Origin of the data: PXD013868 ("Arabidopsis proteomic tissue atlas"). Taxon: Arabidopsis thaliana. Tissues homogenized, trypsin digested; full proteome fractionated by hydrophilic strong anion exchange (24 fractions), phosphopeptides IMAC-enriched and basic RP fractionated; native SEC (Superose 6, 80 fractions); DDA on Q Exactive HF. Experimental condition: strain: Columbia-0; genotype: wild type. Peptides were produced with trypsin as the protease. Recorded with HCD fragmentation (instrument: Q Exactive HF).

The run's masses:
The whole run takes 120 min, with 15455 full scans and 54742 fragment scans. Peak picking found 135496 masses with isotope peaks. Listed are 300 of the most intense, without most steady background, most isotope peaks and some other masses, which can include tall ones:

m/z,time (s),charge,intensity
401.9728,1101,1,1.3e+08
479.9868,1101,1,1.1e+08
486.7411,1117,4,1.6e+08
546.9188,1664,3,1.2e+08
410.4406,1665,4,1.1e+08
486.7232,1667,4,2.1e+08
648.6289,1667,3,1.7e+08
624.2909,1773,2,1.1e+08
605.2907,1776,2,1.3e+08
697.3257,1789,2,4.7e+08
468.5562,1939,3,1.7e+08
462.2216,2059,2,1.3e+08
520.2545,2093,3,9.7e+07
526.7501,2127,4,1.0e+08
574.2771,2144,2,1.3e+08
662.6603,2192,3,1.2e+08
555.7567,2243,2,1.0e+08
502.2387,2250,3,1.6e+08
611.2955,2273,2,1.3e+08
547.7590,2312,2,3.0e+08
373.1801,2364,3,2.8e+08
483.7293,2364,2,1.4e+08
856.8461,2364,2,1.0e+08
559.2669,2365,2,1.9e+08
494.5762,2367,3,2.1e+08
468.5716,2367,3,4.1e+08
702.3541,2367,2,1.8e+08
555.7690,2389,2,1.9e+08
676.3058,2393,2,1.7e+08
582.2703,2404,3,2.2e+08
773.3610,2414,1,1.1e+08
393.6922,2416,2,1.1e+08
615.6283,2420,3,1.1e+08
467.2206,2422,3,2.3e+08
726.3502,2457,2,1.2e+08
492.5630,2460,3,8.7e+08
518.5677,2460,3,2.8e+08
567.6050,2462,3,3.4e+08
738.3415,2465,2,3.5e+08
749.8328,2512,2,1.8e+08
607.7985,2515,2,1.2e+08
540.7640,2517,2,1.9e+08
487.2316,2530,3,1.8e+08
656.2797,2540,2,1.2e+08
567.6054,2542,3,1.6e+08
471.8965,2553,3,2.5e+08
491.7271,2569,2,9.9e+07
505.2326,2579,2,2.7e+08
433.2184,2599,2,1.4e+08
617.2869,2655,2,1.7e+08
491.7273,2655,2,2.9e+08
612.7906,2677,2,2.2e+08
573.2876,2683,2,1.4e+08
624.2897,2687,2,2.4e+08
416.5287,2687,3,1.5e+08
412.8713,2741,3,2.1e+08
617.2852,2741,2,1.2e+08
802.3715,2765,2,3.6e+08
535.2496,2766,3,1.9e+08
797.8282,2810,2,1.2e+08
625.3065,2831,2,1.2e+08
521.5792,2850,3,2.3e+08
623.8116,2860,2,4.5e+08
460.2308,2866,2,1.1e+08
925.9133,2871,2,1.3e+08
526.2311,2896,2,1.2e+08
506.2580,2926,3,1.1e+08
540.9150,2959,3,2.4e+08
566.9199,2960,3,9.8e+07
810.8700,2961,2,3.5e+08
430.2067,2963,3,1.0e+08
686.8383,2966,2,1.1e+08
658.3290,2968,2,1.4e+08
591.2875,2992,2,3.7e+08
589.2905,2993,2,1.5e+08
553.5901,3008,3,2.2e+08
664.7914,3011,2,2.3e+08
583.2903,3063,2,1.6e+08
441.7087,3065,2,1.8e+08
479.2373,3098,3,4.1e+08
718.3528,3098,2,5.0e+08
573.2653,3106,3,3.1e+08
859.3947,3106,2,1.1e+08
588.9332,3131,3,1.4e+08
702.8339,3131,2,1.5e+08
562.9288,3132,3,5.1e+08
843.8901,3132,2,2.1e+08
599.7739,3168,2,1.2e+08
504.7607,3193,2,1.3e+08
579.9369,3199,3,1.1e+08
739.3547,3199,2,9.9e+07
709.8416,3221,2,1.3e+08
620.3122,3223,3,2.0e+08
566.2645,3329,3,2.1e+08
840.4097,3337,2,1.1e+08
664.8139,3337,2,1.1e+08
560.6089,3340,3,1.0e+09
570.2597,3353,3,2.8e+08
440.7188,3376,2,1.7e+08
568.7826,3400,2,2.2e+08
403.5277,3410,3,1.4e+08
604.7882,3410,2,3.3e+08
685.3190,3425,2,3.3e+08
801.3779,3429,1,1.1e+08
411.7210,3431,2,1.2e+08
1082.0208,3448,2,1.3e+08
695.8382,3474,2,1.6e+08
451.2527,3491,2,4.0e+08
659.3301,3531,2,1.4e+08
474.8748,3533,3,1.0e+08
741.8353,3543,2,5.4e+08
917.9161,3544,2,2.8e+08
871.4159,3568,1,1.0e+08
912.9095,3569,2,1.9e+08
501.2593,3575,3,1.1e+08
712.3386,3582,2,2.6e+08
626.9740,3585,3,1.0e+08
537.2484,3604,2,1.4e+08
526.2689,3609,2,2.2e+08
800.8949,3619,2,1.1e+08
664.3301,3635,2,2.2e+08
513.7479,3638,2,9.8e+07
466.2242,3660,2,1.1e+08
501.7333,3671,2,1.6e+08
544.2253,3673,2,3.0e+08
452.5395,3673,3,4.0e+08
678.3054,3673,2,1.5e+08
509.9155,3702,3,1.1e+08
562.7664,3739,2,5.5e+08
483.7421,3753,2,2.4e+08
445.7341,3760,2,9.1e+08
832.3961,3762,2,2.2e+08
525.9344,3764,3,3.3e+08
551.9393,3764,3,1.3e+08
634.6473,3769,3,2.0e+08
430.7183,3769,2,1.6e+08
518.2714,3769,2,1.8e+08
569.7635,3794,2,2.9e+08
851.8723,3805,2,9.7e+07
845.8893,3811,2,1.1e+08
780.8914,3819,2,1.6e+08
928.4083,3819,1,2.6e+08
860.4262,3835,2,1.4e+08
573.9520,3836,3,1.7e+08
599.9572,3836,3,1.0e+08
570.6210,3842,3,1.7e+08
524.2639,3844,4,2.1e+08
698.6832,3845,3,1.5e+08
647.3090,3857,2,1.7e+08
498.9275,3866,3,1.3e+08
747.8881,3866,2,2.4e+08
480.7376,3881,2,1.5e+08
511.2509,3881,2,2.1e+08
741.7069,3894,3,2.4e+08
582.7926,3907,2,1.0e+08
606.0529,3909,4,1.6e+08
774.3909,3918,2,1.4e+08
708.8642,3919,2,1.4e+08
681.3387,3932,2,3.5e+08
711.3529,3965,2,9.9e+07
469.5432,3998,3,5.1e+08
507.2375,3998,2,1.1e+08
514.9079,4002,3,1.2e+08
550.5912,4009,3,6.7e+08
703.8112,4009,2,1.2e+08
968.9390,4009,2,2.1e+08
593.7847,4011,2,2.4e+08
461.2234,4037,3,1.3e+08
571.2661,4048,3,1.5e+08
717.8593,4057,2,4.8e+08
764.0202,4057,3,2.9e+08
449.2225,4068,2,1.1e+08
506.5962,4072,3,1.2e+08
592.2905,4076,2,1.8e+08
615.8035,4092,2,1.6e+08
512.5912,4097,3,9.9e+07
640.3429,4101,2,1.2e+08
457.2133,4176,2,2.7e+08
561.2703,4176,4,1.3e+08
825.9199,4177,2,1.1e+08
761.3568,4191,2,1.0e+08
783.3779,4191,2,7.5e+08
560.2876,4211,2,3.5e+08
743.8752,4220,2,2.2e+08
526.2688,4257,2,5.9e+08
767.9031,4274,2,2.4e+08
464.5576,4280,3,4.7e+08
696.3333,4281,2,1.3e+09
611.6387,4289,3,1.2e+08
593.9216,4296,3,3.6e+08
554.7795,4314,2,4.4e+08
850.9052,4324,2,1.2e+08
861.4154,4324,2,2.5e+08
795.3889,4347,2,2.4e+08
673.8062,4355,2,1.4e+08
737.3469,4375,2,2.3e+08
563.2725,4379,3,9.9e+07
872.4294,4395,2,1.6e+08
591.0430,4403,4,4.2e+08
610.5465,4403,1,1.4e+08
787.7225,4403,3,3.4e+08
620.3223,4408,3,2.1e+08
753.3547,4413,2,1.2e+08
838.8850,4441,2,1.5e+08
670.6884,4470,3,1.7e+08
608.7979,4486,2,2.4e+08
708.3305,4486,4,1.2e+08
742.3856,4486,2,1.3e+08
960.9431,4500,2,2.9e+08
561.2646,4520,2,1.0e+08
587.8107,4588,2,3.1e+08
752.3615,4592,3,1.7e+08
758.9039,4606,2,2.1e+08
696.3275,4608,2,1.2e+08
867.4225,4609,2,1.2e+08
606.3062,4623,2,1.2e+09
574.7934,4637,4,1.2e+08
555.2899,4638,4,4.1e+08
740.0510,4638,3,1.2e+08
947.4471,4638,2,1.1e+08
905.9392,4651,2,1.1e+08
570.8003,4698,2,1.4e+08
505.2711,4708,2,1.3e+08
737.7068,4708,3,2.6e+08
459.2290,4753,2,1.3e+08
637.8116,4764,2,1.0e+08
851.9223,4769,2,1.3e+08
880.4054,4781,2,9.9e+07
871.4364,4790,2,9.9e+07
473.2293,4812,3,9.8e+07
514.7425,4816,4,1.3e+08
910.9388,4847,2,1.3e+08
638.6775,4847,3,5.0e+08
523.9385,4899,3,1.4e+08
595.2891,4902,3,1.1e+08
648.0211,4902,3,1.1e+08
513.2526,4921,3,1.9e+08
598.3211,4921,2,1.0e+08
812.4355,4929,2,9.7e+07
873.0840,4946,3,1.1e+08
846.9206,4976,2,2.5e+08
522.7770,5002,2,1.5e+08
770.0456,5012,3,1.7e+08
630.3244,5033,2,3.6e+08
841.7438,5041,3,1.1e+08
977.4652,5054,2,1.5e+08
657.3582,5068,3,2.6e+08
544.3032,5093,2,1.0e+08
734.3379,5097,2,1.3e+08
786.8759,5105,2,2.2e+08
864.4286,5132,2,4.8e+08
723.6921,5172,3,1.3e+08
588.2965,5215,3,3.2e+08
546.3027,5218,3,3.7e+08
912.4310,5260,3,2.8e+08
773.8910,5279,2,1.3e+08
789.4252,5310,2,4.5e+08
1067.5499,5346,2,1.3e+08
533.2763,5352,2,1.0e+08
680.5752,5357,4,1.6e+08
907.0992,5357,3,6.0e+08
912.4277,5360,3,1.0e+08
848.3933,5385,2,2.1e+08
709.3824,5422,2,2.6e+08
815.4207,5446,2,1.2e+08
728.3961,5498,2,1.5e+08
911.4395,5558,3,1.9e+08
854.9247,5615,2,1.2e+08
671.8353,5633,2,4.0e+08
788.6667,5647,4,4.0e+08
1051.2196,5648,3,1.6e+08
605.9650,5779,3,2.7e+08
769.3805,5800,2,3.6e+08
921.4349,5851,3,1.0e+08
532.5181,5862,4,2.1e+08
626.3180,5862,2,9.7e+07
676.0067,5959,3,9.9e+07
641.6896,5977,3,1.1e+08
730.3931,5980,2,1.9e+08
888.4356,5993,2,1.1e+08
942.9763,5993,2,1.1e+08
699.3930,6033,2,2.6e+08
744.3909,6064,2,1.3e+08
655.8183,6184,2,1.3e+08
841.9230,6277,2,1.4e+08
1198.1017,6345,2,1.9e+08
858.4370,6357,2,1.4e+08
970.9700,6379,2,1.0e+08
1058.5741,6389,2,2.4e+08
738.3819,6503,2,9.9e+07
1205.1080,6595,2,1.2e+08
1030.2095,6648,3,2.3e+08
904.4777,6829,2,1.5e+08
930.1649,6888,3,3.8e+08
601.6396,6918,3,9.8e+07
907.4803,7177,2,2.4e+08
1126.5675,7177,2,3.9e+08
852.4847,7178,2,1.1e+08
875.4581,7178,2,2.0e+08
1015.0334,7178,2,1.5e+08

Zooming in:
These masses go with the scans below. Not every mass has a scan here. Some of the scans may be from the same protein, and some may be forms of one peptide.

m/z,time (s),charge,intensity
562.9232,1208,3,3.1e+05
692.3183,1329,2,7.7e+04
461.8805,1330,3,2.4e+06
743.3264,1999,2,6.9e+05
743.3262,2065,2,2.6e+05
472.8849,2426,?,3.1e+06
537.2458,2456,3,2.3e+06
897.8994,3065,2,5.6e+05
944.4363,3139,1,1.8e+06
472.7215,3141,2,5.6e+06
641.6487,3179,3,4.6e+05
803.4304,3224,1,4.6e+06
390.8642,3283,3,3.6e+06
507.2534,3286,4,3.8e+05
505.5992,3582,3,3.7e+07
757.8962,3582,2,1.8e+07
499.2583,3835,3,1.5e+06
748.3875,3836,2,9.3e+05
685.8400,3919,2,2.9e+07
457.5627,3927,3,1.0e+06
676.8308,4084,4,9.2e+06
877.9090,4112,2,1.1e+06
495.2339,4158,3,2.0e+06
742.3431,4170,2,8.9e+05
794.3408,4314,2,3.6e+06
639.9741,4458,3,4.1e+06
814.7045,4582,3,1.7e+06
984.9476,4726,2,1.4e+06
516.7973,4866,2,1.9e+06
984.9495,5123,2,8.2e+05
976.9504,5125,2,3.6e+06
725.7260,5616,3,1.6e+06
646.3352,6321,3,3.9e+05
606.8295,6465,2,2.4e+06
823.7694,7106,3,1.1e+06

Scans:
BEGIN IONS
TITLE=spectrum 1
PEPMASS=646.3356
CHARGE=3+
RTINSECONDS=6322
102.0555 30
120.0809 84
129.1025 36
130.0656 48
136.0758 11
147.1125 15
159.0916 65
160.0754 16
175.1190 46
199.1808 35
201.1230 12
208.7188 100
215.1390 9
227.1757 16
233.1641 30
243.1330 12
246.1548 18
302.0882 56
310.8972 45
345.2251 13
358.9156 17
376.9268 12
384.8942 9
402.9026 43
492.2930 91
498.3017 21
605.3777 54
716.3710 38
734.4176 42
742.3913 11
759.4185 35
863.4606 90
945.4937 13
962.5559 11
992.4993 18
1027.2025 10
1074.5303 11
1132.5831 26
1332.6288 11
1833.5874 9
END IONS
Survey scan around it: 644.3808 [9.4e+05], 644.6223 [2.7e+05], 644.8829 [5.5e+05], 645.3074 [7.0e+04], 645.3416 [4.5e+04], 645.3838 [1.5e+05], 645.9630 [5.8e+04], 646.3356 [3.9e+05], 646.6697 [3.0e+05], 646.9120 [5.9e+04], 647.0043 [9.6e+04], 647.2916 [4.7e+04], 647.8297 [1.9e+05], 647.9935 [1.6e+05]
Fragment assignments: y1 175.1190, y2 246.1548, y3 345.2251, y4 492.2930, y5 605.3777, y6 734.4176, y7 863.4606, y8 992.4993, b6 498.3017, b8 759.4185, b9 945.4937, b10 1074.5303, b12 1332.6288, b8-NH3 742.3913, int EI-CO 215.1390, int EI 243.1330, imm. E 102.0555, imm. F 120.0809, imm. W 159.0916
Candidate: KAAGGLFNWEEEIFVAR (confidence 99%)
Source protein: L-arabinokinase (ARA1, O23461)

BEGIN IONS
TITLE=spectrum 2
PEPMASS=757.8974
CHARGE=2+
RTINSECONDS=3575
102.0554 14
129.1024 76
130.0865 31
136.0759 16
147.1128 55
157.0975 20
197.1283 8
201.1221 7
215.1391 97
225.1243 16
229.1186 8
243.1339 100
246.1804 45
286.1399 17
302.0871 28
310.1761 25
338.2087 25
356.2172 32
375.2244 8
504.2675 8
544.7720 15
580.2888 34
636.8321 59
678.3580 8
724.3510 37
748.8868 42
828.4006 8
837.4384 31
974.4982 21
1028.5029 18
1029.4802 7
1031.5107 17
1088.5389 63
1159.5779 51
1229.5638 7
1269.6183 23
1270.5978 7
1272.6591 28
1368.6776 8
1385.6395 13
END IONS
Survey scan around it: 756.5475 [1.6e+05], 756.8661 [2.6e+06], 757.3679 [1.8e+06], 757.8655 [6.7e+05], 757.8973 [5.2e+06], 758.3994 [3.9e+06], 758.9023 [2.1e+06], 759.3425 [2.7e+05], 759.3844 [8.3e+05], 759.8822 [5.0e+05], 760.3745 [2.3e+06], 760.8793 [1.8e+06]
Fragment assignments: y1 147.1128, y2 246.1804, y3 375.2244, y4 504.2675, y6 724.3510, y7 837.4384, y8 974.4982, y9 1031.5107, y10 1088.5389, y10(2+) 544.7720, y11 1159.5779, y11(2+) 580.2888, y12 1272.6591, y12(2+) 636.8321, b2 243.1339, b3 356.2172, b7 678.3580, b12 1269.6183, b13 1368.6776, y1-H2O 129.1024, y1-NH3 130.0865, b2-H2O 225.1243, b3-H2O 338.2087, a1 102.0554, a2 215.1391, precursor-H2O(2+) 748.8868, int EV-CO 201.1221, int EV 229.1186, imm. Y 136.0759
Candidate: EILAGGHLGYEEVK (confidence 99%)
Source protein: Anthranilate phosphoribosyltransferase (At1g70570, F4I5H7)

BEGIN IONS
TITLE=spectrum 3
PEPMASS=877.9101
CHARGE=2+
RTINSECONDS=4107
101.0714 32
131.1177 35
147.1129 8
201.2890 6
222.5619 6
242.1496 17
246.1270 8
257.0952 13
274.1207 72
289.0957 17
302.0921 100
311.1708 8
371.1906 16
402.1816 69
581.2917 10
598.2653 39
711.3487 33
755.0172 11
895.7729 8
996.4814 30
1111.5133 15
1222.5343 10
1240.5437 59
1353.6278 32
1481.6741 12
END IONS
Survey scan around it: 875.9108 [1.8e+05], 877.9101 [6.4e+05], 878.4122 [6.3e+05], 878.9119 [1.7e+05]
Fragment assignments: y1 147.1129, y4 598.2653, y5 711.3487, y8 996.4814, y9 1111.5133, y10 1240.5437, y11 1353.6278, y12 1481.6741, b2 274.1207, b3 402.1816, y10-H2O 1222.5343, a2 246.1270, int QI 242.1496, int C(cam)Q 289.0957, int QIE 371.1906, imm. Q 101.0714
Candidate: LC(cam)QIEDGDIIC(cam)YQK (confidence 99%)
Source protein: Ubiquitin C-terminal hydrolase 13 (UBP13, Q84WU2)

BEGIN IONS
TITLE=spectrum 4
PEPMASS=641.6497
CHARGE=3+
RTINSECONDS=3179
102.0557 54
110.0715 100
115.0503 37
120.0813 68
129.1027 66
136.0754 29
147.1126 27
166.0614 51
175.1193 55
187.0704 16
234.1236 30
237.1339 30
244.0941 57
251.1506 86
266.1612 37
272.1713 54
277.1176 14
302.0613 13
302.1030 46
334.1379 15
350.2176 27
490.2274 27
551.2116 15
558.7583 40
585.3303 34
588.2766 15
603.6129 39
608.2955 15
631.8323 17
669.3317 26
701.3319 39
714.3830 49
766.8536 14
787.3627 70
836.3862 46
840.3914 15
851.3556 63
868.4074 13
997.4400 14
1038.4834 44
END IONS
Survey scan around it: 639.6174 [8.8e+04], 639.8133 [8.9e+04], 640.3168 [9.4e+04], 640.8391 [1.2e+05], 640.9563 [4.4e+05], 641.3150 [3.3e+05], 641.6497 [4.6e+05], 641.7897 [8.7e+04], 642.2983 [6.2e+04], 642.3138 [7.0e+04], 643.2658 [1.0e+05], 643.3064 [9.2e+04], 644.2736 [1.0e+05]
Fragment assignments: y1 175.1193, y9 1038.4834, y10(2+) 588.2766, y14(2+) 836.3862, y15(3+) 603.6129, b2 251.1506, b3 350.2176, imm. E 102.0557, imm. H 110.0715, imm. F 120.0813, imm. Y 136.0754
Candidate: IHVYYAHGEDNTTFVR selected as M+1 (confidence 80%); none of these (confidence 20%)
Source protein: Calmodulin-binding transcription activator 6 (CAMTA6, Q9LSP8), if the peptide is right

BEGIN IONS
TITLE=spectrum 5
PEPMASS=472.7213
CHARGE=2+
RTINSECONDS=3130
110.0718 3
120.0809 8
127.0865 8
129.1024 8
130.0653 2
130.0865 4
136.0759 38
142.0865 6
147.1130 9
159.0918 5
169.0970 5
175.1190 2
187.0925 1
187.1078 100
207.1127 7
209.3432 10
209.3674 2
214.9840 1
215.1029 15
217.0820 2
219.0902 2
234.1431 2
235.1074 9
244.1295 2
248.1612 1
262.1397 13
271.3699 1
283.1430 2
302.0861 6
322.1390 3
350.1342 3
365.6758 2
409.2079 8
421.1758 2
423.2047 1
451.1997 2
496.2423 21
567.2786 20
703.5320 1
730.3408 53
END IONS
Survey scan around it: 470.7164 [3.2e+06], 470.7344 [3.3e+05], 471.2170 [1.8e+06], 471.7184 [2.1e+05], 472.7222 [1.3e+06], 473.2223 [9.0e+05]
Fragment assignments: y1 147.1130, y2 262.1397, y3 409.2079, y4 496.2423, y5 567.2786, y6 730.3408, y6(2+) 365.6758, b2 215.1029, y1-H2O 129.1024, y1-NH3 130.0865, y2-H2O 244.1295, a2 187.1078, int YA-CO 207.1127, int YA 235.1074, int YAS 322.1390, int SFD 350.1342, imm. F 120.0809, imm. Y 136.0759
Candidate: DVYASFDK (confidence 99%)
Source protein: Ubiquitin C-terminal hydrolase 13 (UBP13, Q84WU2) (or a close relative)

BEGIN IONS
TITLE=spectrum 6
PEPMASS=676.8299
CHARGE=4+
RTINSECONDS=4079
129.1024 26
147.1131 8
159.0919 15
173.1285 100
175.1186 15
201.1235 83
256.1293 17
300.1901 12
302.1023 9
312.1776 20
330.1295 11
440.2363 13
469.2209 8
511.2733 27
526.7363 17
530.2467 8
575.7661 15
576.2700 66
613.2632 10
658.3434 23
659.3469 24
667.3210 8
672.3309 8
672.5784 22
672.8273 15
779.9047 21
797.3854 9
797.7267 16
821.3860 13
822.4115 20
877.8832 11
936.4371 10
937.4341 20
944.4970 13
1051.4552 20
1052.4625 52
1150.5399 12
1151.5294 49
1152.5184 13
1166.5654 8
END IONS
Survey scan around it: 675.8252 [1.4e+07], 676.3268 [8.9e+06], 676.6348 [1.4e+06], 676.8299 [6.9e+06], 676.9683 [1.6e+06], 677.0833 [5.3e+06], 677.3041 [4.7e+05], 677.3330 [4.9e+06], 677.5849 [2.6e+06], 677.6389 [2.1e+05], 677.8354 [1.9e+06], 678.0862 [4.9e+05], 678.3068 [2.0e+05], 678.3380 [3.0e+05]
Fragment assignments: y1 147.1131, y9 1166.5654, y13(2+) 779.9047, y17(2+) 944.4970, y21(3+) 797.3854, y1-H2O 129.1024, b6-H2O 613.2632, precursor-H2O(4+) 672.3309, precursor-NH3(4+) 672.5784, imm. W 159.0919, precursor-NH3(4+) M+1 672.8273, y21(3+) M+1 797.7267
Candidate: QSVSNDWGGSKPPVVEEDKEFLEK (confidence 60%); none of these (confidence 40%)
Source protein: Sorting nexin 2A (SNX2A, Q8L5Z7) (or a close relative), if the peptide is right

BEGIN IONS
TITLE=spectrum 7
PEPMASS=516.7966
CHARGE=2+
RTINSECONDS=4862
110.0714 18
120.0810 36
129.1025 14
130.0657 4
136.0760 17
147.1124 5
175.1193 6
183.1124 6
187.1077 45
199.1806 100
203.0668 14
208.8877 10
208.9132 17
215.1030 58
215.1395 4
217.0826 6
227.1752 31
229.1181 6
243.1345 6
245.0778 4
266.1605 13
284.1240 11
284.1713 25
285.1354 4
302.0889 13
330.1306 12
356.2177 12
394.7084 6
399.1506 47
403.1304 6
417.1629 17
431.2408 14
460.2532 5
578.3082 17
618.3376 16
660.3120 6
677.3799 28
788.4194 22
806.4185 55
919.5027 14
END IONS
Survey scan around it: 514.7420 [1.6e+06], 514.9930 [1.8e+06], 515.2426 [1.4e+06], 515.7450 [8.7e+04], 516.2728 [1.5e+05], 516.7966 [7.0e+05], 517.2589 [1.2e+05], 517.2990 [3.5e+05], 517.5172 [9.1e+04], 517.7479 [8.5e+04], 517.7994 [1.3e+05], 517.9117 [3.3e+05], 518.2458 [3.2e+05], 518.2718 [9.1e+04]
Fragment assignments: y1 147.1124, y2 284.1713, y3 431.2408, y4 578.3082, y5 677.3799, y6 806.4185, y7 919.5027, y7(2+) 460.2532, b2 227.1752, b3 356.2177, y1-H2O 129.1025, y2-H2O 266.1605, y6-H2O(2+) 394.7084, a2 199.1806, int LE-CO 215.1395, int EV 229.1181, int LE 243.1345, int FH 285.1354, imm. H 110.0714, imm. F 120.0810
Candidate: LLEVFFHK (confidence 99%)
Source protein: Ubiquitin C-terminal hydrolase 13 (UBP13, Q84WU2)

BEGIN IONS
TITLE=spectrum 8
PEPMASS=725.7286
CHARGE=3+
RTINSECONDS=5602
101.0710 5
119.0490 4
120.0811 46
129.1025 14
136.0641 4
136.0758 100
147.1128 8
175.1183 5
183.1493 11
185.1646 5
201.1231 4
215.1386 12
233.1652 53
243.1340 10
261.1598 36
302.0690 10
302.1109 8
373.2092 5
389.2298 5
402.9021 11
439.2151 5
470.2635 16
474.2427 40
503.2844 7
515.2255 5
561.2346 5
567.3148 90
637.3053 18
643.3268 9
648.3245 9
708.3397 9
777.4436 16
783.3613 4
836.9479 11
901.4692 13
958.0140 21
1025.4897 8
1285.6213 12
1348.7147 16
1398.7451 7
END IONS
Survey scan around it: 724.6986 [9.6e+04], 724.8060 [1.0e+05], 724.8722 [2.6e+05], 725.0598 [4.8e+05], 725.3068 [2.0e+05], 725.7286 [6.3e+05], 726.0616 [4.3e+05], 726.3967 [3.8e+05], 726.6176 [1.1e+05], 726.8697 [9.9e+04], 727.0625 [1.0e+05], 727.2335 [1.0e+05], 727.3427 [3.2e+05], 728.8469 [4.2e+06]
Fragment assignments: y1 147.1128, y3 373.2092, y4 470.2635, y5 567.3148, y7 777.4436, y7(2+) 389.2298, y15(2+) 836.9479, y16(2+) 901.4692, y17(2+) 958.0140, b2 261.1598, b4 503.2844, b11(2+) 643.3268, b12 1398.7451, y1-H2O 129.1025, a2 233.1652, int LE-CO 215.1386, int LE 243.1340, imm. F 120.0811
Candidate: LFLEIERGPDDLPIPPPEK (confidence 99%)
Source protein: Ubiquitin C-terminal hydrolase 13 (UBP13, Q84WU2)

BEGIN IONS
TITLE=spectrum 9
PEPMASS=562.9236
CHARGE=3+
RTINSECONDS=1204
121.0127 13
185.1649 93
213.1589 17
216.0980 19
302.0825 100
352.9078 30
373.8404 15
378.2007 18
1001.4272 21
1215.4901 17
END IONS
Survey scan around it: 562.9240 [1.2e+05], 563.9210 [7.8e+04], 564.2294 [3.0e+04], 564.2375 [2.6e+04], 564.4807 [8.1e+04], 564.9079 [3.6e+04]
Fragment assignments: y4 378.2007, y10 1001.4272, b2 213.1589, a2 185.1649, int SQ 216.0980
Candidate: VISQEEADNDHASGSK (confidence 60%); none of these (confidence 40%)
Source protein: Uncharacterized protein (At3g19790, A0A384LK31), if the peptide is right

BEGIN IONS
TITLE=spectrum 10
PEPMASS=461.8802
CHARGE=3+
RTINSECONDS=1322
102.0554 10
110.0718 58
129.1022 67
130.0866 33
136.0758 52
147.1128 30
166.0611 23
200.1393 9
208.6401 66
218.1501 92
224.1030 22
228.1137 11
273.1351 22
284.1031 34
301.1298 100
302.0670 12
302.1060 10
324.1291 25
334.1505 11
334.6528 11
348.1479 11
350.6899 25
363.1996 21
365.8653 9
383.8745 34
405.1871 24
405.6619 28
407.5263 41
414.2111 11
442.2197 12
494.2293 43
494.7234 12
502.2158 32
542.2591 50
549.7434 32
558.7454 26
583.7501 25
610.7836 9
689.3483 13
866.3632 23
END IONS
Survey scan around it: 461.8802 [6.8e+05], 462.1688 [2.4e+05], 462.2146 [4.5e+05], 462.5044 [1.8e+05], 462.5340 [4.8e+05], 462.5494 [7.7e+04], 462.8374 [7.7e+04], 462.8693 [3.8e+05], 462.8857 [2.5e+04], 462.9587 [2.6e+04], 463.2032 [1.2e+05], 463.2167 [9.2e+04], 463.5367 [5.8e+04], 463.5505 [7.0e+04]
Fragment assignments: y1 147.1128, y2 218.1501, y6 689.3483, y8(2+) 442.2197, y10(2+) 542.2591, y11(2+) 610.7836, y11(3+) 407.5263, b2 301.1298, b6(2+) 348.1479, b7(2+) 405.6619, b10(2+) 583.7501, y1-H2O 129.1022, y1-NH3 130.0866, y2-H2O 200.1393, y7-NH3(2+) 405.1871, a2 273.1351, int EGH 324.1291, imm. E 102.0554, imm. H 110.0718, imm. Y 136.0758
Candidate: YHAEGHDLQDAK (confidence 99%)
Source protein: Ubiquitin C-terminal hydrolase 13 (UBP13, Q84WU2)

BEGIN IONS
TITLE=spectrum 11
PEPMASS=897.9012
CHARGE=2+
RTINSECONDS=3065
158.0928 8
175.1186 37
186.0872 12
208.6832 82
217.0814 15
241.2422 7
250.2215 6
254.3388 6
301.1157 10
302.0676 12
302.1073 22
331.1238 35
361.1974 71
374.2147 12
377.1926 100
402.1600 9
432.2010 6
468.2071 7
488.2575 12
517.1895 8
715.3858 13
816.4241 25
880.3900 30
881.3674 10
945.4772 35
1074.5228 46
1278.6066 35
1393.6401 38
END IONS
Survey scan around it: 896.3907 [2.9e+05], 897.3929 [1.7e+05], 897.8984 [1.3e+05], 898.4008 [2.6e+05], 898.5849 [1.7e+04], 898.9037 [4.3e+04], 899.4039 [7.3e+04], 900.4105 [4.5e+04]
Fragment assignments: y1 175.1186, y3 374.2147, y4 488.2575, y6 715.3858, y7 816.4241, y8 945.4772, y9 1074.5228, y11 1278.6066, y12 1393.6401, b2 217.0814, b3 331.1238, b4 402.1600, b5 517.1895, y1-NH3 158.0928, int NA 186.0872, int NAD 301.1157
Candidate: SENADGFEETNLNAQR (confidence 99%)
Source protein: Sorting nexin 2A (SNX2A, Q8L5Z7)

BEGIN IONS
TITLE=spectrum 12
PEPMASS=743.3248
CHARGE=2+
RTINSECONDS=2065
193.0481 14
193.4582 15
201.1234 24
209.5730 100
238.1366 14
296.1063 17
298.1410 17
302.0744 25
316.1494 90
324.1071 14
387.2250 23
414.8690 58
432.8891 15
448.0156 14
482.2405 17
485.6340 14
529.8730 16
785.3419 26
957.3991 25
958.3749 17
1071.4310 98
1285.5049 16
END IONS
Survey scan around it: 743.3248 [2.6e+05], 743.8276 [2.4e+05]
Fragment assignments: y4 482.2405, y7 785.3419, y9 957.3991, y10 1071.4310, b2 201.1234, b3 316.1494, b3-H2O 298.1410
Candidate: ISDVNGDTSN(deam)SGYR (confidence 85%); none of these (confidence 15%)
Source protein: Sorting nexin 2A (SNX2A, Q8L5Z7)

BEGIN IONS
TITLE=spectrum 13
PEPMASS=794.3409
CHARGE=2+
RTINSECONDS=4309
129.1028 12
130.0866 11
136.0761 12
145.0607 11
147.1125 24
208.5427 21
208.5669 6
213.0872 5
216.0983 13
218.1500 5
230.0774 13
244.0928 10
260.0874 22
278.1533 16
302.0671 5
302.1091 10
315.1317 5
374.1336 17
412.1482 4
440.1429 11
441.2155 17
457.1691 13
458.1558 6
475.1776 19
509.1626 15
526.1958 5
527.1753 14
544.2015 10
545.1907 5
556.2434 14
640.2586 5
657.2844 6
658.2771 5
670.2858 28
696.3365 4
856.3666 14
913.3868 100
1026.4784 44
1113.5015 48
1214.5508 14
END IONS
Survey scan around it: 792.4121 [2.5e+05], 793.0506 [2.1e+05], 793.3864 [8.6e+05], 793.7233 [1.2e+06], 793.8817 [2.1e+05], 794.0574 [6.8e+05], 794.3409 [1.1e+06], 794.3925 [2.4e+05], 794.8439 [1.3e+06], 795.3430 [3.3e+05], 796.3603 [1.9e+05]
Fragment assignments: y1 147.1125, y2 278.1533, y3 441.2155, y4 556.2434, y5 670.2858, y6 856.3666, y7 913.3868, y8 1026.4784, y9 1113.5015, y10 1214.5508, b2 145.0607, b3 260.0874, b4 374.1336, b5 475.1776, y1-H2O 129.1028, y1-NH3 130.0866, b5-H2O 457.1691, b5-NH3 458.1558, b6-H2O 544.2015, b7-H2O 657.2844, int NT 216.0983, int DN 230.0774, imm. Y 136.0761
Candidate: SGDNTSLGWNDYMK (confidence 99%)
Source protein: hypothetical protein (AT9943_LOCUS7649, A0A7G2EBP1)

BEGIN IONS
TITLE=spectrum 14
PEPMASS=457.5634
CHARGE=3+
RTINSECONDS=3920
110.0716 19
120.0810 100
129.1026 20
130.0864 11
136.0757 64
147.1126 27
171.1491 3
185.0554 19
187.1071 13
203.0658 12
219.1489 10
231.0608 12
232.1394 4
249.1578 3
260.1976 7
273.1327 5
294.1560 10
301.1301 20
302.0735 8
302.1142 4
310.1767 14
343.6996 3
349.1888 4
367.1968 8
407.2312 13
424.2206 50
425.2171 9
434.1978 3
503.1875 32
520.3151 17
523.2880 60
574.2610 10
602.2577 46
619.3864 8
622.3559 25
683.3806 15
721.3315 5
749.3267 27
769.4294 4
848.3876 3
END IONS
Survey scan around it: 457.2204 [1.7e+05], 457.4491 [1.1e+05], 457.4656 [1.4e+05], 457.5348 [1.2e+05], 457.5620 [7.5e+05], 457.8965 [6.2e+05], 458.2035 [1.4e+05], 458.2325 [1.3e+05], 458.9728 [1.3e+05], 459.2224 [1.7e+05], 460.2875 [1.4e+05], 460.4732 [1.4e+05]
Fragment assignments: y1 147.1126, y2 310.1767, y3 367.1968, y4 424.2206, y5 523.2880, y6 622.3559, y7 769.4294, b2 301.1301, b4 503.1875, b5 602.2577, b6 749.3267, b7 848.3876, y1-H2O 129.1026, y1-NH3 130.0864, y3-H2O 349.1888, a2 273.1327, a5 574.2610, a6 721.3315, int SD-H2O 185.0554, int SD 203.0658, imm. H 110.0716, imm. F 120.0810, imm. Y 136.0757
Candidate: HYSDVFVVGGYK (confidence 99%)
Source protein: Ubiquitin C-terminal hydrolase 13 (UBP13, Q84WU2) (or a close relative)

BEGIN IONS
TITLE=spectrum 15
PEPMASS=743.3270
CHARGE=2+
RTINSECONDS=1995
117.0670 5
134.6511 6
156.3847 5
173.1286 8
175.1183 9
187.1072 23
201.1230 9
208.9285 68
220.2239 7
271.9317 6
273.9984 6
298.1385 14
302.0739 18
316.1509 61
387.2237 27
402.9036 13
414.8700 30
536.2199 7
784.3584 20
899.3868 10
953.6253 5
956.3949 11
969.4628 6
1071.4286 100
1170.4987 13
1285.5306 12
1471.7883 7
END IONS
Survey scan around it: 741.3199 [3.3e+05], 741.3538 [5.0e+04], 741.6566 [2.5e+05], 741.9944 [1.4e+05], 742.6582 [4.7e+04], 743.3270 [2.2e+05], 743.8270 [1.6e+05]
The same precursor as scan 12. A modification may sit on another residue here, which would move the fragments between the two sites. Shared peaks include scan 12's b2, b3 and y10.
Fragment assignments: y1 175.1183, y7 784.3584, y8 899.3868, y9 956.3949, y10 1071.4286, y10(2+) 536.2199, y11 1170.4987, y12 1285.5306, b2 201.1230, b3 316.1509, b3-H2O 298.1385, a2 173.1286
Candidate: ISDVN(deam)GDTSNSGYR (confidence 99%)
Source protein: Sorting nexin 2A (SNX2A, Q8L5Z7)

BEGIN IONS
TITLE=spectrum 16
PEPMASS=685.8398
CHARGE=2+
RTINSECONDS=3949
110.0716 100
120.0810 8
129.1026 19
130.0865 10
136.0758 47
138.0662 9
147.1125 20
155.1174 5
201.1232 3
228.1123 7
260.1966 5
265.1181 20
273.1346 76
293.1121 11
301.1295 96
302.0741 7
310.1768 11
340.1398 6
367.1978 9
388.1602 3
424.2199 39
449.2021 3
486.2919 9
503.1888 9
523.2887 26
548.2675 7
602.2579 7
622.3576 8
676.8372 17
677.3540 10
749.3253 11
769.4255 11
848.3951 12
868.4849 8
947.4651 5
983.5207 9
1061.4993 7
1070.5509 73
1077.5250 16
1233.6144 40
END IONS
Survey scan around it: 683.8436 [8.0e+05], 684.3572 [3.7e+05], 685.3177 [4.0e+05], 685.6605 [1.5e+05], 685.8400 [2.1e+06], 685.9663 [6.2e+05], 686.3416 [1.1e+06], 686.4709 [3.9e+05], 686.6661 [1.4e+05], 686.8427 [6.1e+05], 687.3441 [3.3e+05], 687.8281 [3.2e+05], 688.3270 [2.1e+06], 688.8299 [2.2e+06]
Same neutral mass as scan 14, at another charge and at about the same time. Recurring here: that scan's b7, y1, y2, y3, y4, y5, y6 and y7.
Fragment assignments: y1 147.1125, y2 310.1768, y3 367.1978, y4 424.2199, y5 523.2887, y6 622.3576, y7 769.4255, y9 983.5207, y10 1070.5509, y11 1233.6144, b2 301.1295, b3 388.1602, b4 503.1888, b5 602.2579, b6 749.3253, b7 848.3951, b8 947.4651, b10 1061.4993, y1-H2O 129.1026, y1-NH3 130.0865, a2 273.1346, precursor-H2O(2+) 676.8372, int SDVF 449.2021, imm. H 110.0716, imm. F 120.0810, imm. Y 136.0758
Candidate: HYSDVFVVGGYK (confidence 99%)
Source protein: Ubiquitin C-terminal hydrolase 13 (UBP13, Q84WU2) (or a close relative)

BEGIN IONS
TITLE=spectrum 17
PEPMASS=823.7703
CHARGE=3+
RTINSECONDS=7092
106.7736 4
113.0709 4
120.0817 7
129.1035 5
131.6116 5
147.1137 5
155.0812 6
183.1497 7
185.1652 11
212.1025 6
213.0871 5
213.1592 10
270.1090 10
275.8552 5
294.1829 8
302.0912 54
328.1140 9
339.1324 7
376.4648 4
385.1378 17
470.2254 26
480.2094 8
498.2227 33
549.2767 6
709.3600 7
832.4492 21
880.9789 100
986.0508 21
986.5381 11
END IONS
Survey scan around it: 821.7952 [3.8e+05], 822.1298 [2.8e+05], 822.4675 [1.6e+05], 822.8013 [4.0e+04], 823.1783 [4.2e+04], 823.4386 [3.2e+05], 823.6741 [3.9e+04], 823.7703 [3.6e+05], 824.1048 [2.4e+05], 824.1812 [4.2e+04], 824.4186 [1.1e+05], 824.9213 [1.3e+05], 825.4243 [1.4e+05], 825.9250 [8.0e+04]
Fragment assignments: y1 147.1137, y2 294.1829, y14(2+) 832.4492, y15(2+) 880.9789, y17(2+) 986.0508, b2 155.0812, b3 270.1090, b4 385.1378, b5 498.2227, y1-H2O 129.1035, b5-H2O 480.2094, a5 470.2254, int PD 213.0871, int PDD 328.1140, imm. F 120.0817
Candidate: GPDDLPIPPPEKTSEDILLFFK selected as M+1 (confidence 90%)
Source protein: Ubiquitin C-terminal hydrolase 13 (UBP13, Q84WU2)

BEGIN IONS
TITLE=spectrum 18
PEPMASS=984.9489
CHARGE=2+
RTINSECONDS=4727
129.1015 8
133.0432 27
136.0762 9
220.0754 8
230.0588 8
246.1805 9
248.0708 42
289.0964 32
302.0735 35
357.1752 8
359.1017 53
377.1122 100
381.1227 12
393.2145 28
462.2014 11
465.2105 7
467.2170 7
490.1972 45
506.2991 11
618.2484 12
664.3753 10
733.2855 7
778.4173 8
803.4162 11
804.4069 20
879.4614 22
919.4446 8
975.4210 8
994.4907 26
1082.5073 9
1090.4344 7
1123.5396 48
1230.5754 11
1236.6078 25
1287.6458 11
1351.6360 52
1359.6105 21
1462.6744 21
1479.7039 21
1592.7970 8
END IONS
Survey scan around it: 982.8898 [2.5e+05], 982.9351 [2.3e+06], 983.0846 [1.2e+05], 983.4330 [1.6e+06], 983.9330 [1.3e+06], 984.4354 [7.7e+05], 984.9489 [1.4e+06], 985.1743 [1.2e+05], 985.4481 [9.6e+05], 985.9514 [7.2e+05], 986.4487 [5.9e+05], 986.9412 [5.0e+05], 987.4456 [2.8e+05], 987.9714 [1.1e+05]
Fragment assignments: y2 246.1805, y3 393.2145, y4 506.2991, y6 664.3753, y7 778.4173, y8 879.4614, y9 994.4907, y10 1123.5396, y11 1236.6078, y12 1351.6360, y13 1479.7039, y14 1592.7970, b2 248.0708, b3 377.1122, b4 490.1972, b5 618.2484, b6 733.2855, b8 975.4210, b9 1090.4344, y1-H2O 129.1015, y12-CH4SO 1287.6458, y13-NH3 1462.6744, b2-H2O 230.0588, b3-H2O 359.1017, a1 133.0432, a2 220.0754, a4 462.2014, int LQD 357.1752
Candidate: C(cam)SELQDLEDTNSALM(ox)VK (confidence 99%)
Source protein: Factor of DNA methylation 5 (FDM5, Q9SAI1)

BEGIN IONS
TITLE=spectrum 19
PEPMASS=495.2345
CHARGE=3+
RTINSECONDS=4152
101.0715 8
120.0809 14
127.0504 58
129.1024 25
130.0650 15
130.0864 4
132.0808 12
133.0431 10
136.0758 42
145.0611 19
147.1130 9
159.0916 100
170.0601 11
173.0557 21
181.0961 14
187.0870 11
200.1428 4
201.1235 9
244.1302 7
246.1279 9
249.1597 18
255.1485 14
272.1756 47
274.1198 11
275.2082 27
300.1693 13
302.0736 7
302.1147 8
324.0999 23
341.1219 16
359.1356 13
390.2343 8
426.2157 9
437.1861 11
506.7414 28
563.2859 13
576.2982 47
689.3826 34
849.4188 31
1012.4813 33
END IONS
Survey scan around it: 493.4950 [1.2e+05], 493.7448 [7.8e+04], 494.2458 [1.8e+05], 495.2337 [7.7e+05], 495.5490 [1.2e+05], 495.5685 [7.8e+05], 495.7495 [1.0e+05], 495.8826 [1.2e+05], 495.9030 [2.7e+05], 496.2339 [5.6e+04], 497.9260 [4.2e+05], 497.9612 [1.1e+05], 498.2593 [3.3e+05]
Fragment assignments: y1 147.1130, y2 275.2082, y3 390.2343, y5 576.2982, y6 689.3826, y7 849.4188, y8 1012.4813, y8(2+) 506.7414, y9(2+) 563.2859, b2 173.0557, b3 359.1356, y1-H2O 129.1024, y1-NH3 130.0864, b3-H2O 341.1219, a2 145.0611, int DK 244.1302, int C(cam)I-CO 246.1279, int WI-CO 272.1756, int C(cam)I 274.1198, int WI 300.1693, int DW 302.1147, int YC(cam) 324.0999, int IYC(cam) 437.1861, imm. C(cam) 133.0431, imm. Y 136.0758, imm. W 159.0916
Candidate: GDWIYC(cam)IGEDKK (confidence 99%)
Source protein: Suppressor of mec-8 and unc-52 protein homolog 1 (SMU1, Q8W117)

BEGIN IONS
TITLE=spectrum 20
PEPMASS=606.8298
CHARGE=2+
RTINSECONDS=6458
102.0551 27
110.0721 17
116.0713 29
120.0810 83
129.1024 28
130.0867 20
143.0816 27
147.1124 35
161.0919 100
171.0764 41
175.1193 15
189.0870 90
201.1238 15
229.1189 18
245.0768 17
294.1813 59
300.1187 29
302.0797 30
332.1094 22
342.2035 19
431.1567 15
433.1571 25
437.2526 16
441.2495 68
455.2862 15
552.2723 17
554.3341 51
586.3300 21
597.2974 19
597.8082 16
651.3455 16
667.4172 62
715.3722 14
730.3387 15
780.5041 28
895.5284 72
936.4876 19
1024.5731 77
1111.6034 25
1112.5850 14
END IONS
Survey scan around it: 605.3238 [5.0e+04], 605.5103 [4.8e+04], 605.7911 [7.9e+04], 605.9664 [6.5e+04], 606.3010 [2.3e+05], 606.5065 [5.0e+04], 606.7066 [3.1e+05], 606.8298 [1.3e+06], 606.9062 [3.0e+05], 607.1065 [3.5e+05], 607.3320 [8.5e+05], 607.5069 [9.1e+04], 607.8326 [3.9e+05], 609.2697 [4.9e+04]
Fragment assignments: y1 147.1124, y2 294.1813, y3 441.2495, y4 554.3341, y5 667.4172, y6 780.5041, y7 895.5284, y8 1024.5731, y9 1111.6034, b2 189.0870, b4 433.1571, y1-H2O 129.1024, y1-NH3 130.0867, b2-H2O 171.0764, b3-H2O 300.1187, a2 161.0919, int DI-CO 201.1238, int DI 229.1189, int ED 245.0768, int SED 332.1094, int DIL 342.2035, int DILL 455.2862, imm. E 102.0551, imm. F 120.0810
Candidate: TSEDILLFFK (confidence 99%)
Source protein: Ubiquitin C-terminal hydrolase 13 (UBP13, Q84WU2)

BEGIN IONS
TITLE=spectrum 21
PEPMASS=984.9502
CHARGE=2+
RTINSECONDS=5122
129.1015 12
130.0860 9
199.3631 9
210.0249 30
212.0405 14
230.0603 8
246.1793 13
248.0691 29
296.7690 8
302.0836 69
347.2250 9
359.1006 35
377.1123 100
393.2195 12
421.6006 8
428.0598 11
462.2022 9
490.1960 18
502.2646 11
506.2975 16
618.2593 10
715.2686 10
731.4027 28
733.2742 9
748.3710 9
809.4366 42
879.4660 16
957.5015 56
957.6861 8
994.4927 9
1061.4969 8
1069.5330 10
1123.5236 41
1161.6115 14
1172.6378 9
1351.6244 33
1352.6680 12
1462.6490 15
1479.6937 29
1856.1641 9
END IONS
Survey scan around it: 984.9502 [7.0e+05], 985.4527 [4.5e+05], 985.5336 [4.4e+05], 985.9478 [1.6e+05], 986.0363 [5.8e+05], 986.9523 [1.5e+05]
The same precursor as scan 18, but 7 min later. The peaks in common include that scan's y2, y3, y4, y8, y9, y10, y12 and y13.
Fragment assignments: y2 246.1793, y3 393.2195, y4 506.2975, y8 879.4660, y9 994.4927, y10 1123.5236, y12 1351.6244, y13 1479.6937, b2 248.0691, b3 377.1123, b4 490.1960, b5 618.2593, b6 733.2742, y1-H2O 129.1015, y1-NH3 130.0860, y13-NH3 1462.6490, b2-H2O 230.0603, b3-H2O 359.1006, b6-H2O 715.2686, a4 462.2022
Candidate: C(cam)SELQDLEDTNSALM(ox)VK (confidence 99%)
Source protein: Factor of DNA methylation 5 (FDM5, Q9SAI1)

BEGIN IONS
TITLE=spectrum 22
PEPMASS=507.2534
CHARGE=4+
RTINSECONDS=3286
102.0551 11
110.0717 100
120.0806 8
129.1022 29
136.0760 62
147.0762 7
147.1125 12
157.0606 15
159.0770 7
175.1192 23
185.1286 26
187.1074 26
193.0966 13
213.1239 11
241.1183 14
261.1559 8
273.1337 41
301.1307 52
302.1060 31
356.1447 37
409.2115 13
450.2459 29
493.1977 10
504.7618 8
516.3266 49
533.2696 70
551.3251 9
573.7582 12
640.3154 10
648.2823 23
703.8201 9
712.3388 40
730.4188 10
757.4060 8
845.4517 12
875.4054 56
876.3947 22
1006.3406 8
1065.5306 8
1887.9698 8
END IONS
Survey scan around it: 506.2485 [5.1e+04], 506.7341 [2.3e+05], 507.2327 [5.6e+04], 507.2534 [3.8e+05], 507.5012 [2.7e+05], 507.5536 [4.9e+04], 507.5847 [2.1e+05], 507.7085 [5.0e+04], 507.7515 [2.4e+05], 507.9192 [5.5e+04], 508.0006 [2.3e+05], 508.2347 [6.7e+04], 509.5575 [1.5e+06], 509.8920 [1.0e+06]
Fragment assignments: nothing assigned
Candidate: unassigned

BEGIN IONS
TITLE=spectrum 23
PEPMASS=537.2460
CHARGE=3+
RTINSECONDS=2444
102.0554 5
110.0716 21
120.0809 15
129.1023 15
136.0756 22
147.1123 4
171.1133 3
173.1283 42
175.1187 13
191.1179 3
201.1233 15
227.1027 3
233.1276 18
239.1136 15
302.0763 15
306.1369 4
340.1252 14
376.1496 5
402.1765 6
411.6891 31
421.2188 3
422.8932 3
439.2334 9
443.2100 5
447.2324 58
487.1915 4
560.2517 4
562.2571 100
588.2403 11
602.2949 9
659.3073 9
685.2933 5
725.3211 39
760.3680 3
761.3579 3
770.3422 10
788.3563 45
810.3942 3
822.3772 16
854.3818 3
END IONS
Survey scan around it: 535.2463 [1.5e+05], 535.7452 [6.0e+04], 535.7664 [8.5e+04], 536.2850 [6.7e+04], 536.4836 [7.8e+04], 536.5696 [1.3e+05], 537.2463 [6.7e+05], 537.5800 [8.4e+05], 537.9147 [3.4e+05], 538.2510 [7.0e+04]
Fragment assignments: y1 175.1187, y4 447.2324, y5 562.2571, y6 725.3211, y7 822.3772, y7(2+) 411.6891, b2 201.1233, b4 439.2334, b5 602.2949, b6 659.3073, b7 788.3563, b8(2+) 443.2100, b4-H2O 421.2188, b7-H2O 770.3422, a2 173.1283, int EP 227.1027, int TH 239.1136, int PYD 376.1496, int THY 402.1765, int HYGE 487.1915, imm. E 102.0554, imm. H 110.0716, imm. Y 136.0756
Candidate: SLTHYGEPYDGNTR (confidence 99%)
Source protein: Anthranilate phosphoribosyltransferase (At1g70570, F4I5H7)

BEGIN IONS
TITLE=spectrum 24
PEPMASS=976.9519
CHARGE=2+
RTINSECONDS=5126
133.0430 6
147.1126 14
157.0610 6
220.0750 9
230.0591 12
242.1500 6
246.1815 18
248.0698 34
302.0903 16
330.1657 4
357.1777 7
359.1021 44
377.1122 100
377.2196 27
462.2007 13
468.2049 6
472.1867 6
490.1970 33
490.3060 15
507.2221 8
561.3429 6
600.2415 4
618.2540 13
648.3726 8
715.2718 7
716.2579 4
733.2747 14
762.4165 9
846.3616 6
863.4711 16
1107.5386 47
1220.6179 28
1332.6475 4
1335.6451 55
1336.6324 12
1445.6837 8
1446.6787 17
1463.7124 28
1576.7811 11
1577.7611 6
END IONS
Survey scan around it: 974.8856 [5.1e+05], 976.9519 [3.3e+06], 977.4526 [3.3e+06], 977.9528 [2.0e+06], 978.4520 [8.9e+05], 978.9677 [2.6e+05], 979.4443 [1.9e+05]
Compared with scan 18, the neutral mass is about 15.99 Da lighter. Recurring here: scan 18's b2, b3, b4, b5, b6 and y2. Shifted by that mass: that scan's y3 to 377.2196, y4 to 490.3060, y6 to 648.3726, y7 to 762.4165, y8 to 863.4711.
Fragment assignments: y1 147.1126, y2 246.1815, y3 377.2196, y4 490.3060, y5 561.3429, y6 648.3726, y7 762.4165, y8 863.4711, y10 1107.5386, y11 1220.6179, y12 1335.6451, y13 1463.7124, y14 1576.7811, b2 248.0698, b3 377.1122, b4 490.1970, b5 618.2540, b6 733.2747, b7 846.3616, y13-H2O 1445.6837, y13-NH3 1446.6787, b2-H2O 230.0591, b3-H2O 359.1021, b4-H2O 472.1867, b5-H2O 600.2415, b6-H2O 715.2718, b6-NH3 716.2579, a1 133.0430, a2 220.0750, a4 462.2007, int LQ 242.1500, int SEL 330.1657, int LQD 357.1777
Candidate: C(cam)SELQDLEDTNSALMVK (confidence 99%)
Source protein: Factor of DNA methylation 5 (FDM5, Q9SAI1)

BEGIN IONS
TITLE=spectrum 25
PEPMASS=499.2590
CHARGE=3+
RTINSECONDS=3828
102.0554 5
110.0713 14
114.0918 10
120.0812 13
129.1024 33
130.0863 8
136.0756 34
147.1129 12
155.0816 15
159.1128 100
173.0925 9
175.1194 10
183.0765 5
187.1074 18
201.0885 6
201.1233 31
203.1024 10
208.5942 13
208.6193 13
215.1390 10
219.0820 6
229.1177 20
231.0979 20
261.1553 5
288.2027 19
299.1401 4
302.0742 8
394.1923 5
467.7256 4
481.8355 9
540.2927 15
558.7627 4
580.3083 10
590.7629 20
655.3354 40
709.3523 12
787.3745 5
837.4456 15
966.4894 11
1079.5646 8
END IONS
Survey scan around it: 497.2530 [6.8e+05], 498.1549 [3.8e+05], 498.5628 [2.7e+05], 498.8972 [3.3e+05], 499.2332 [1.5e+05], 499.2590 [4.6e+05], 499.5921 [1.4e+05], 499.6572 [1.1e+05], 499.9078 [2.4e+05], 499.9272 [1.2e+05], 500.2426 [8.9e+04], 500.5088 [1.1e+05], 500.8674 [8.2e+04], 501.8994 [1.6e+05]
Fragment assignments: y1 175.1194, y2 288.2027, y4 580.3083, y5 709.3523, y6 837.4456, y7 966.4894, y8 1079.5646, y8(2+) 540.2927, y10(2+) 655.3354, b2 187.1074, a2 159.1128, int VT 201.1233, int TE-CO 203.1024, int TE 231.0979, imm. E 102.0554, imm. Y 136.0756
Candidate: SVTELEKEYEIR (confidence 99%)
Source protein: Factor of DNA methylation 5 (FDM5, Q9SAI1)

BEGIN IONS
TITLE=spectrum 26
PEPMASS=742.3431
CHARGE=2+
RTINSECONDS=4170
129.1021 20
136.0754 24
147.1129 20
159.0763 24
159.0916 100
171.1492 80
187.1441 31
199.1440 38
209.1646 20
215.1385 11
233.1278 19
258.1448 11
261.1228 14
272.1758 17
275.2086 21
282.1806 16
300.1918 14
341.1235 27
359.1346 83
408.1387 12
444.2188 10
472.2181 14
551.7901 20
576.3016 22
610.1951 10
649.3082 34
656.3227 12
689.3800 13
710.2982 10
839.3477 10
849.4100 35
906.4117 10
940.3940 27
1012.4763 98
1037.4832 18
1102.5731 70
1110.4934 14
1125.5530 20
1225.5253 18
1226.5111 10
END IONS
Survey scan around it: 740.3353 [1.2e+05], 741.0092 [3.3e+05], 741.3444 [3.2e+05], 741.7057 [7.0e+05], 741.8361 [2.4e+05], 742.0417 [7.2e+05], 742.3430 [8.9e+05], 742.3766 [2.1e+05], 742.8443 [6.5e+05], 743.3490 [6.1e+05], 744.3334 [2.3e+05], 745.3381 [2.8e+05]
The same neutral mass as scan 19, in a different charge state and at about the same time. Recurring here: that scan's b3, y1, y2, y5, y6, y7 and y8.
Fragment assignments: y1 147.1129, y2 275.2086, y5 576.3016, y6 689.3800, y7 849.4100, y8 1012.4763, y9 1125.5530, y10(2+) 656.3227, b3 359.1346, b4 472.2181, y1-H2O 129.1021, b3-H2O 341.1235, imm. Y 136.0754, imm. W 159.0916
Candidate: GDWIYC(cam)IGEDKK (confidence 90%)
Source protein: Suppressor of mec-8 and unc-52 protein homolog 1 (SMU1, Q8W117)
Further peaks fit a co-eluting peptide: SAVDGLTEMSESEK, charge 2, m/z 741.83; its peaks: b2 159.0763, b3 258.1448, y6 710.2982, y7 839.3477, y8 940.3940, y10 1110.4934, y11 1225.5253

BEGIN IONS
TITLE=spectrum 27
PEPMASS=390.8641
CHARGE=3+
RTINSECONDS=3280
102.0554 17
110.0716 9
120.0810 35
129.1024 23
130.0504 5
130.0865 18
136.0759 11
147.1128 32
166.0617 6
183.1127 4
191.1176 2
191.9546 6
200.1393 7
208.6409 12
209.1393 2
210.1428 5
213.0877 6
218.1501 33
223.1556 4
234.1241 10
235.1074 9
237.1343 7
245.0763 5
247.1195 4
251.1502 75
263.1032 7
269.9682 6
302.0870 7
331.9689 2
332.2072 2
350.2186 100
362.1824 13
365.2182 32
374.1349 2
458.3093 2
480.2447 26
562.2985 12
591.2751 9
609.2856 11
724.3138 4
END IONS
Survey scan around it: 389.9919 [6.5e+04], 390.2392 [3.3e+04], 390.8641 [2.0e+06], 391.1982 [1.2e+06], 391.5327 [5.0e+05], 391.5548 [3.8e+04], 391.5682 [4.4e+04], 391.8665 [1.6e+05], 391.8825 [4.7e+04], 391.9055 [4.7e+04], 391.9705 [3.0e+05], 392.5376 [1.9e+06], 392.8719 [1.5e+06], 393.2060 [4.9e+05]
Fragment assignments: y1 147.1128, y2 218.1501, y3 365.2182, y3(2+) 183.1127, y4 480.2447, y5 609.2856, y6 724.3138, b2 251.1502, b3 350.2186, b5 562.2985, y1-H2O 129.1024, y1-NH3 130.0865, y2-H2O 200.1393, y5-H2O 591.2751, b3-H2O 332.2072, a2 223.1556, int HV-CO 209.1393, int PD 213.0877, int DF-CO 235.1074, int HV 237.1343, int DE 245.0763, int DF 263.1032, imm. E 102.0554, imm. H 110.0716, imm. F 120.0810
Candidate: LHVPDEDFAK (confidence 99%)
Source protein: Ubiquitin C-terminal hydrolase 13 (UBP13, Q84WU2)

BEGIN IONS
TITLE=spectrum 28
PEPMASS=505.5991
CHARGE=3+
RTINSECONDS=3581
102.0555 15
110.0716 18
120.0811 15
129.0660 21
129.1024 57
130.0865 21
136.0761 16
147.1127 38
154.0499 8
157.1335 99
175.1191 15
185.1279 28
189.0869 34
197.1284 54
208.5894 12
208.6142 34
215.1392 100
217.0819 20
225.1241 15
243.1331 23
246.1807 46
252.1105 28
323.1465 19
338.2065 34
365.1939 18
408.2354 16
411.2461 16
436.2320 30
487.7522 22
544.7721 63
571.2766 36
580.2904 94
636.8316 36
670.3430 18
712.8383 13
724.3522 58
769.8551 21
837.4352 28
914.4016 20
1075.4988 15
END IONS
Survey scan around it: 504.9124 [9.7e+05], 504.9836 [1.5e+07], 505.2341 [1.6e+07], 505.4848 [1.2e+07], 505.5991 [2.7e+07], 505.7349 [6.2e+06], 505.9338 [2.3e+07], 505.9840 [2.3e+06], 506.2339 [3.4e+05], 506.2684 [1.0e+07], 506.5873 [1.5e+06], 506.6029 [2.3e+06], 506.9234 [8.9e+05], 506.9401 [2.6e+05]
The same neutral mass as scan 2, at another charge and at about the same time. Shared peaks include scan 2's b2, y1, y2, y6, y7, y10(2+), y11(2+) and y12(2+).
Fragment assignments: y1 147.1127, y2 246.1807, y6 724.3522, y7 837.4352, y8(2+) 487.7522, y10(2+) 544.7721, y11(2+) 580.2904, y12(2+) 636.8316, b2 243.1331, y1-H2O 129.1024, y1-NH3 130.0865, b2-H2O 225.1241, b3-H2O 338.2065, a1 102.0555, a2 215.1392, int AG 129.0660, int LA-CO 157.1335, int LA 185.1279, int GGH 252.1105, int AGGH 323.1465, int GGHL 365.1939, imm. H 110.0716, imm. Y 136.0761
Candidate: EILAGGHLGYEEVK (confidence 99%)
Source protein: Anthranilate phosphoribosyltransferase (At1g70570, F4I5H7)

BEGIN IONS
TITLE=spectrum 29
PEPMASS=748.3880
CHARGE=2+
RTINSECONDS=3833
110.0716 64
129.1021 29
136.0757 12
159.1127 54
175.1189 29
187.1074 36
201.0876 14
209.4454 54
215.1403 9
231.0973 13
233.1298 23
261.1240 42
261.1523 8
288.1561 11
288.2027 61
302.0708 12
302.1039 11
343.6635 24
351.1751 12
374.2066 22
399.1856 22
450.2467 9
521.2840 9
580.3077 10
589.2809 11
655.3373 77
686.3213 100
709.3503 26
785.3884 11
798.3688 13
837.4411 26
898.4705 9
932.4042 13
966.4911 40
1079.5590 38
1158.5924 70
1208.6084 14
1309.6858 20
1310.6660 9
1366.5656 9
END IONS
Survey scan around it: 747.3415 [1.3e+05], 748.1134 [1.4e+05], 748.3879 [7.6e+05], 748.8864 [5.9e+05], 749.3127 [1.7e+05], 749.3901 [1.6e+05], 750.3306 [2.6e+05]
Same neutral mass as scan 25, in a different charge state and at about the same time. Shared peaks include that scan's y1, y2, y4, y5, y6, y7, y8 and y10(2+).
Fragment assignments: y1 175.1189, y2 288.2027, y4 580.3077, y5 709.3503, y6 837.4411, y7 966.4911, y8 1079.5590, y9 1208.6084, y10 1309.6858, y10(2+) 655.3373, b2 187.1074, b3 288.1561, b4-H2O 399.1856, a2 159.1127, int TE 231.0973, imm. Y 136.0757
Candidate: SVTELEKEYEIR (confidence 99%)
Source protein: Factor of DNA methylation 5 (FDM5, Q9SAI1)

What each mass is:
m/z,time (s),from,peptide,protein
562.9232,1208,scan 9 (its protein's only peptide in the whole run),VISQEEADNDHASGSK (uncertain),"Uncharacterized protein (A0A384LK31), if the peptide is right (rests on one peptide)"
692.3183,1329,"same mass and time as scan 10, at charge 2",YHAEGHDLQDAK,UBP13
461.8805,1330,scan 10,YHAEGHDLQDAK,UBP13
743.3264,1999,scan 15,ISDVN(deam)GDTSNSGYR,SNX2A
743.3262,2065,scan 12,ISDVNGDTSN(deam)SGYR,SNX2A
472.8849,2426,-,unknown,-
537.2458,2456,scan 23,SLTHYGEPYDGNTR,Anthranilate phosphoribosyltransferase (F4I5H7)
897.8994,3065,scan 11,SENADGFEETNLNAQR,SNX2A
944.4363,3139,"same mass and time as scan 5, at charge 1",DVYASFDK,UBP13 (or a close relative)
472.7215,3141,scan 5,DVYASFDK,UBP13 (or a close relative)
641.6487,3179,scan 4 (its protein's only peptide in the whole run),IHVYYAHGEDNTTFVR selected as M+1 (uncertain),"CAMTA6, if the peptide is right (rests on one peptide)"
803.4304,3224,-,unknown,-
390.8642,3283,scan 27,LHVPDEDFAK,UBP13
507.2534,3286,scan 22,unknown,-
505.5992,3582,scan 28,EILAGGHLGYEEVK,Anthranilate phosphoribosyltransferase (F4I5H7)
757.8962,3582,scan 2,EILAGGHLGYEEVK,Anthranilate phosphoribosyltransferase (F4I5H7)
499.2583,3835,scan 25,SVTELEKEYEIR,FDM5
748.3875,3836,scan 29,SVTELEKEYEIR,FDM5
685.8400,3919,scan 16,HYSDVFVVGGYK,UBP13 (or a close relative)
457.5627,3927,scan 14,HYSDVFVVGGYK,UBP13 (or a close relative)
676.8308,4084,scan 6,QSVSNDWGGSKPPVVEEDKEFLEK (uncertain),"SNX2A (or a close relative), if the peptide is right"
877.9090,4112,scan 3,LC(cam)QIEDGDIIC(cam)YQK,UBP13
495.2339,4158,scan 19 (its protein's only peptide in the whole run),GDWIYC(cam)IGEDKK,SMU1 (rests on one peptide)
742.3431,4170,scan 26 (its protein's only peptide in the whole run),GDWIYC(cam)IGEDKK,SMU1 (rests on one peptide)
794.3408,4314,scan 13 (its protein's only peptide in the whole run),SGDNTSLGWNDYMK,hypothetical protein (A0A7G2EBP1) (rests on one peptide)
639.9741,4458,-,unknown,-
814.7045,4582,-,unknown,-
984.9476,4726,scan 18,C(cam)SELQDLEDTNSALM(ox)VK,FDM5
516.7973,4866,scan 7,LLEVFFHK,UBP13
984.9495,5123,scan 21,C(cam)SELQDLEDTNSALM(ox)VK,FDM5
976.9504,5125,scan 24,C(cam)SELQDLEDTNSALMVK,FDM5
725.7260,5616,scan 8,LFLEIERGPDDLPIPPPEK,UBP13
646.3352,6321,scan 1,KAAGGLFNWEEEIFVAR,ARA1
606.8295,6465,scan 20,TSEDILLFFK,UBP13
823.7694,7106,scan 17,GPDDLPIPPPEKTSEDILLFFK selected as M+1,UBP13

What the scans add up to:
- Scans 2, 23 and 28: 2 peptides of Anthranilate phosphoribosyltransferase (At1g70570, F4I5H7). These scans cover residues 225-238 and 300-313 of its 632 residues.
- Scans 3, 5, 7, 8, 10, 14, 16, 17, 20 and 27: 9 peptides of Ubiquitin C-terminal hydrolase 13 (UBP13, Q84WU2). These scans cover residues 71-82, 344-351, 364-375, 668-696, 763-776, 949-956 and 1039-1048 of its 1115 residues. 2 of the peptides could also come from a close relative.
- Scans 11, 12 and 15: 2 peptides of Sorting nexin 2A (SNX2A, Q8L5Z7). These scans cover residues 4-19 and 38-51 of its 587 residues. Scan 6 may belong here too.
- Scans 18, 21, 24, 25 and 29: 2 peptides of Factor of DNA methylation 5 (FDM5, Q9SAI1). These scans cover residues 183-194 and 453-469 of its 634 residues.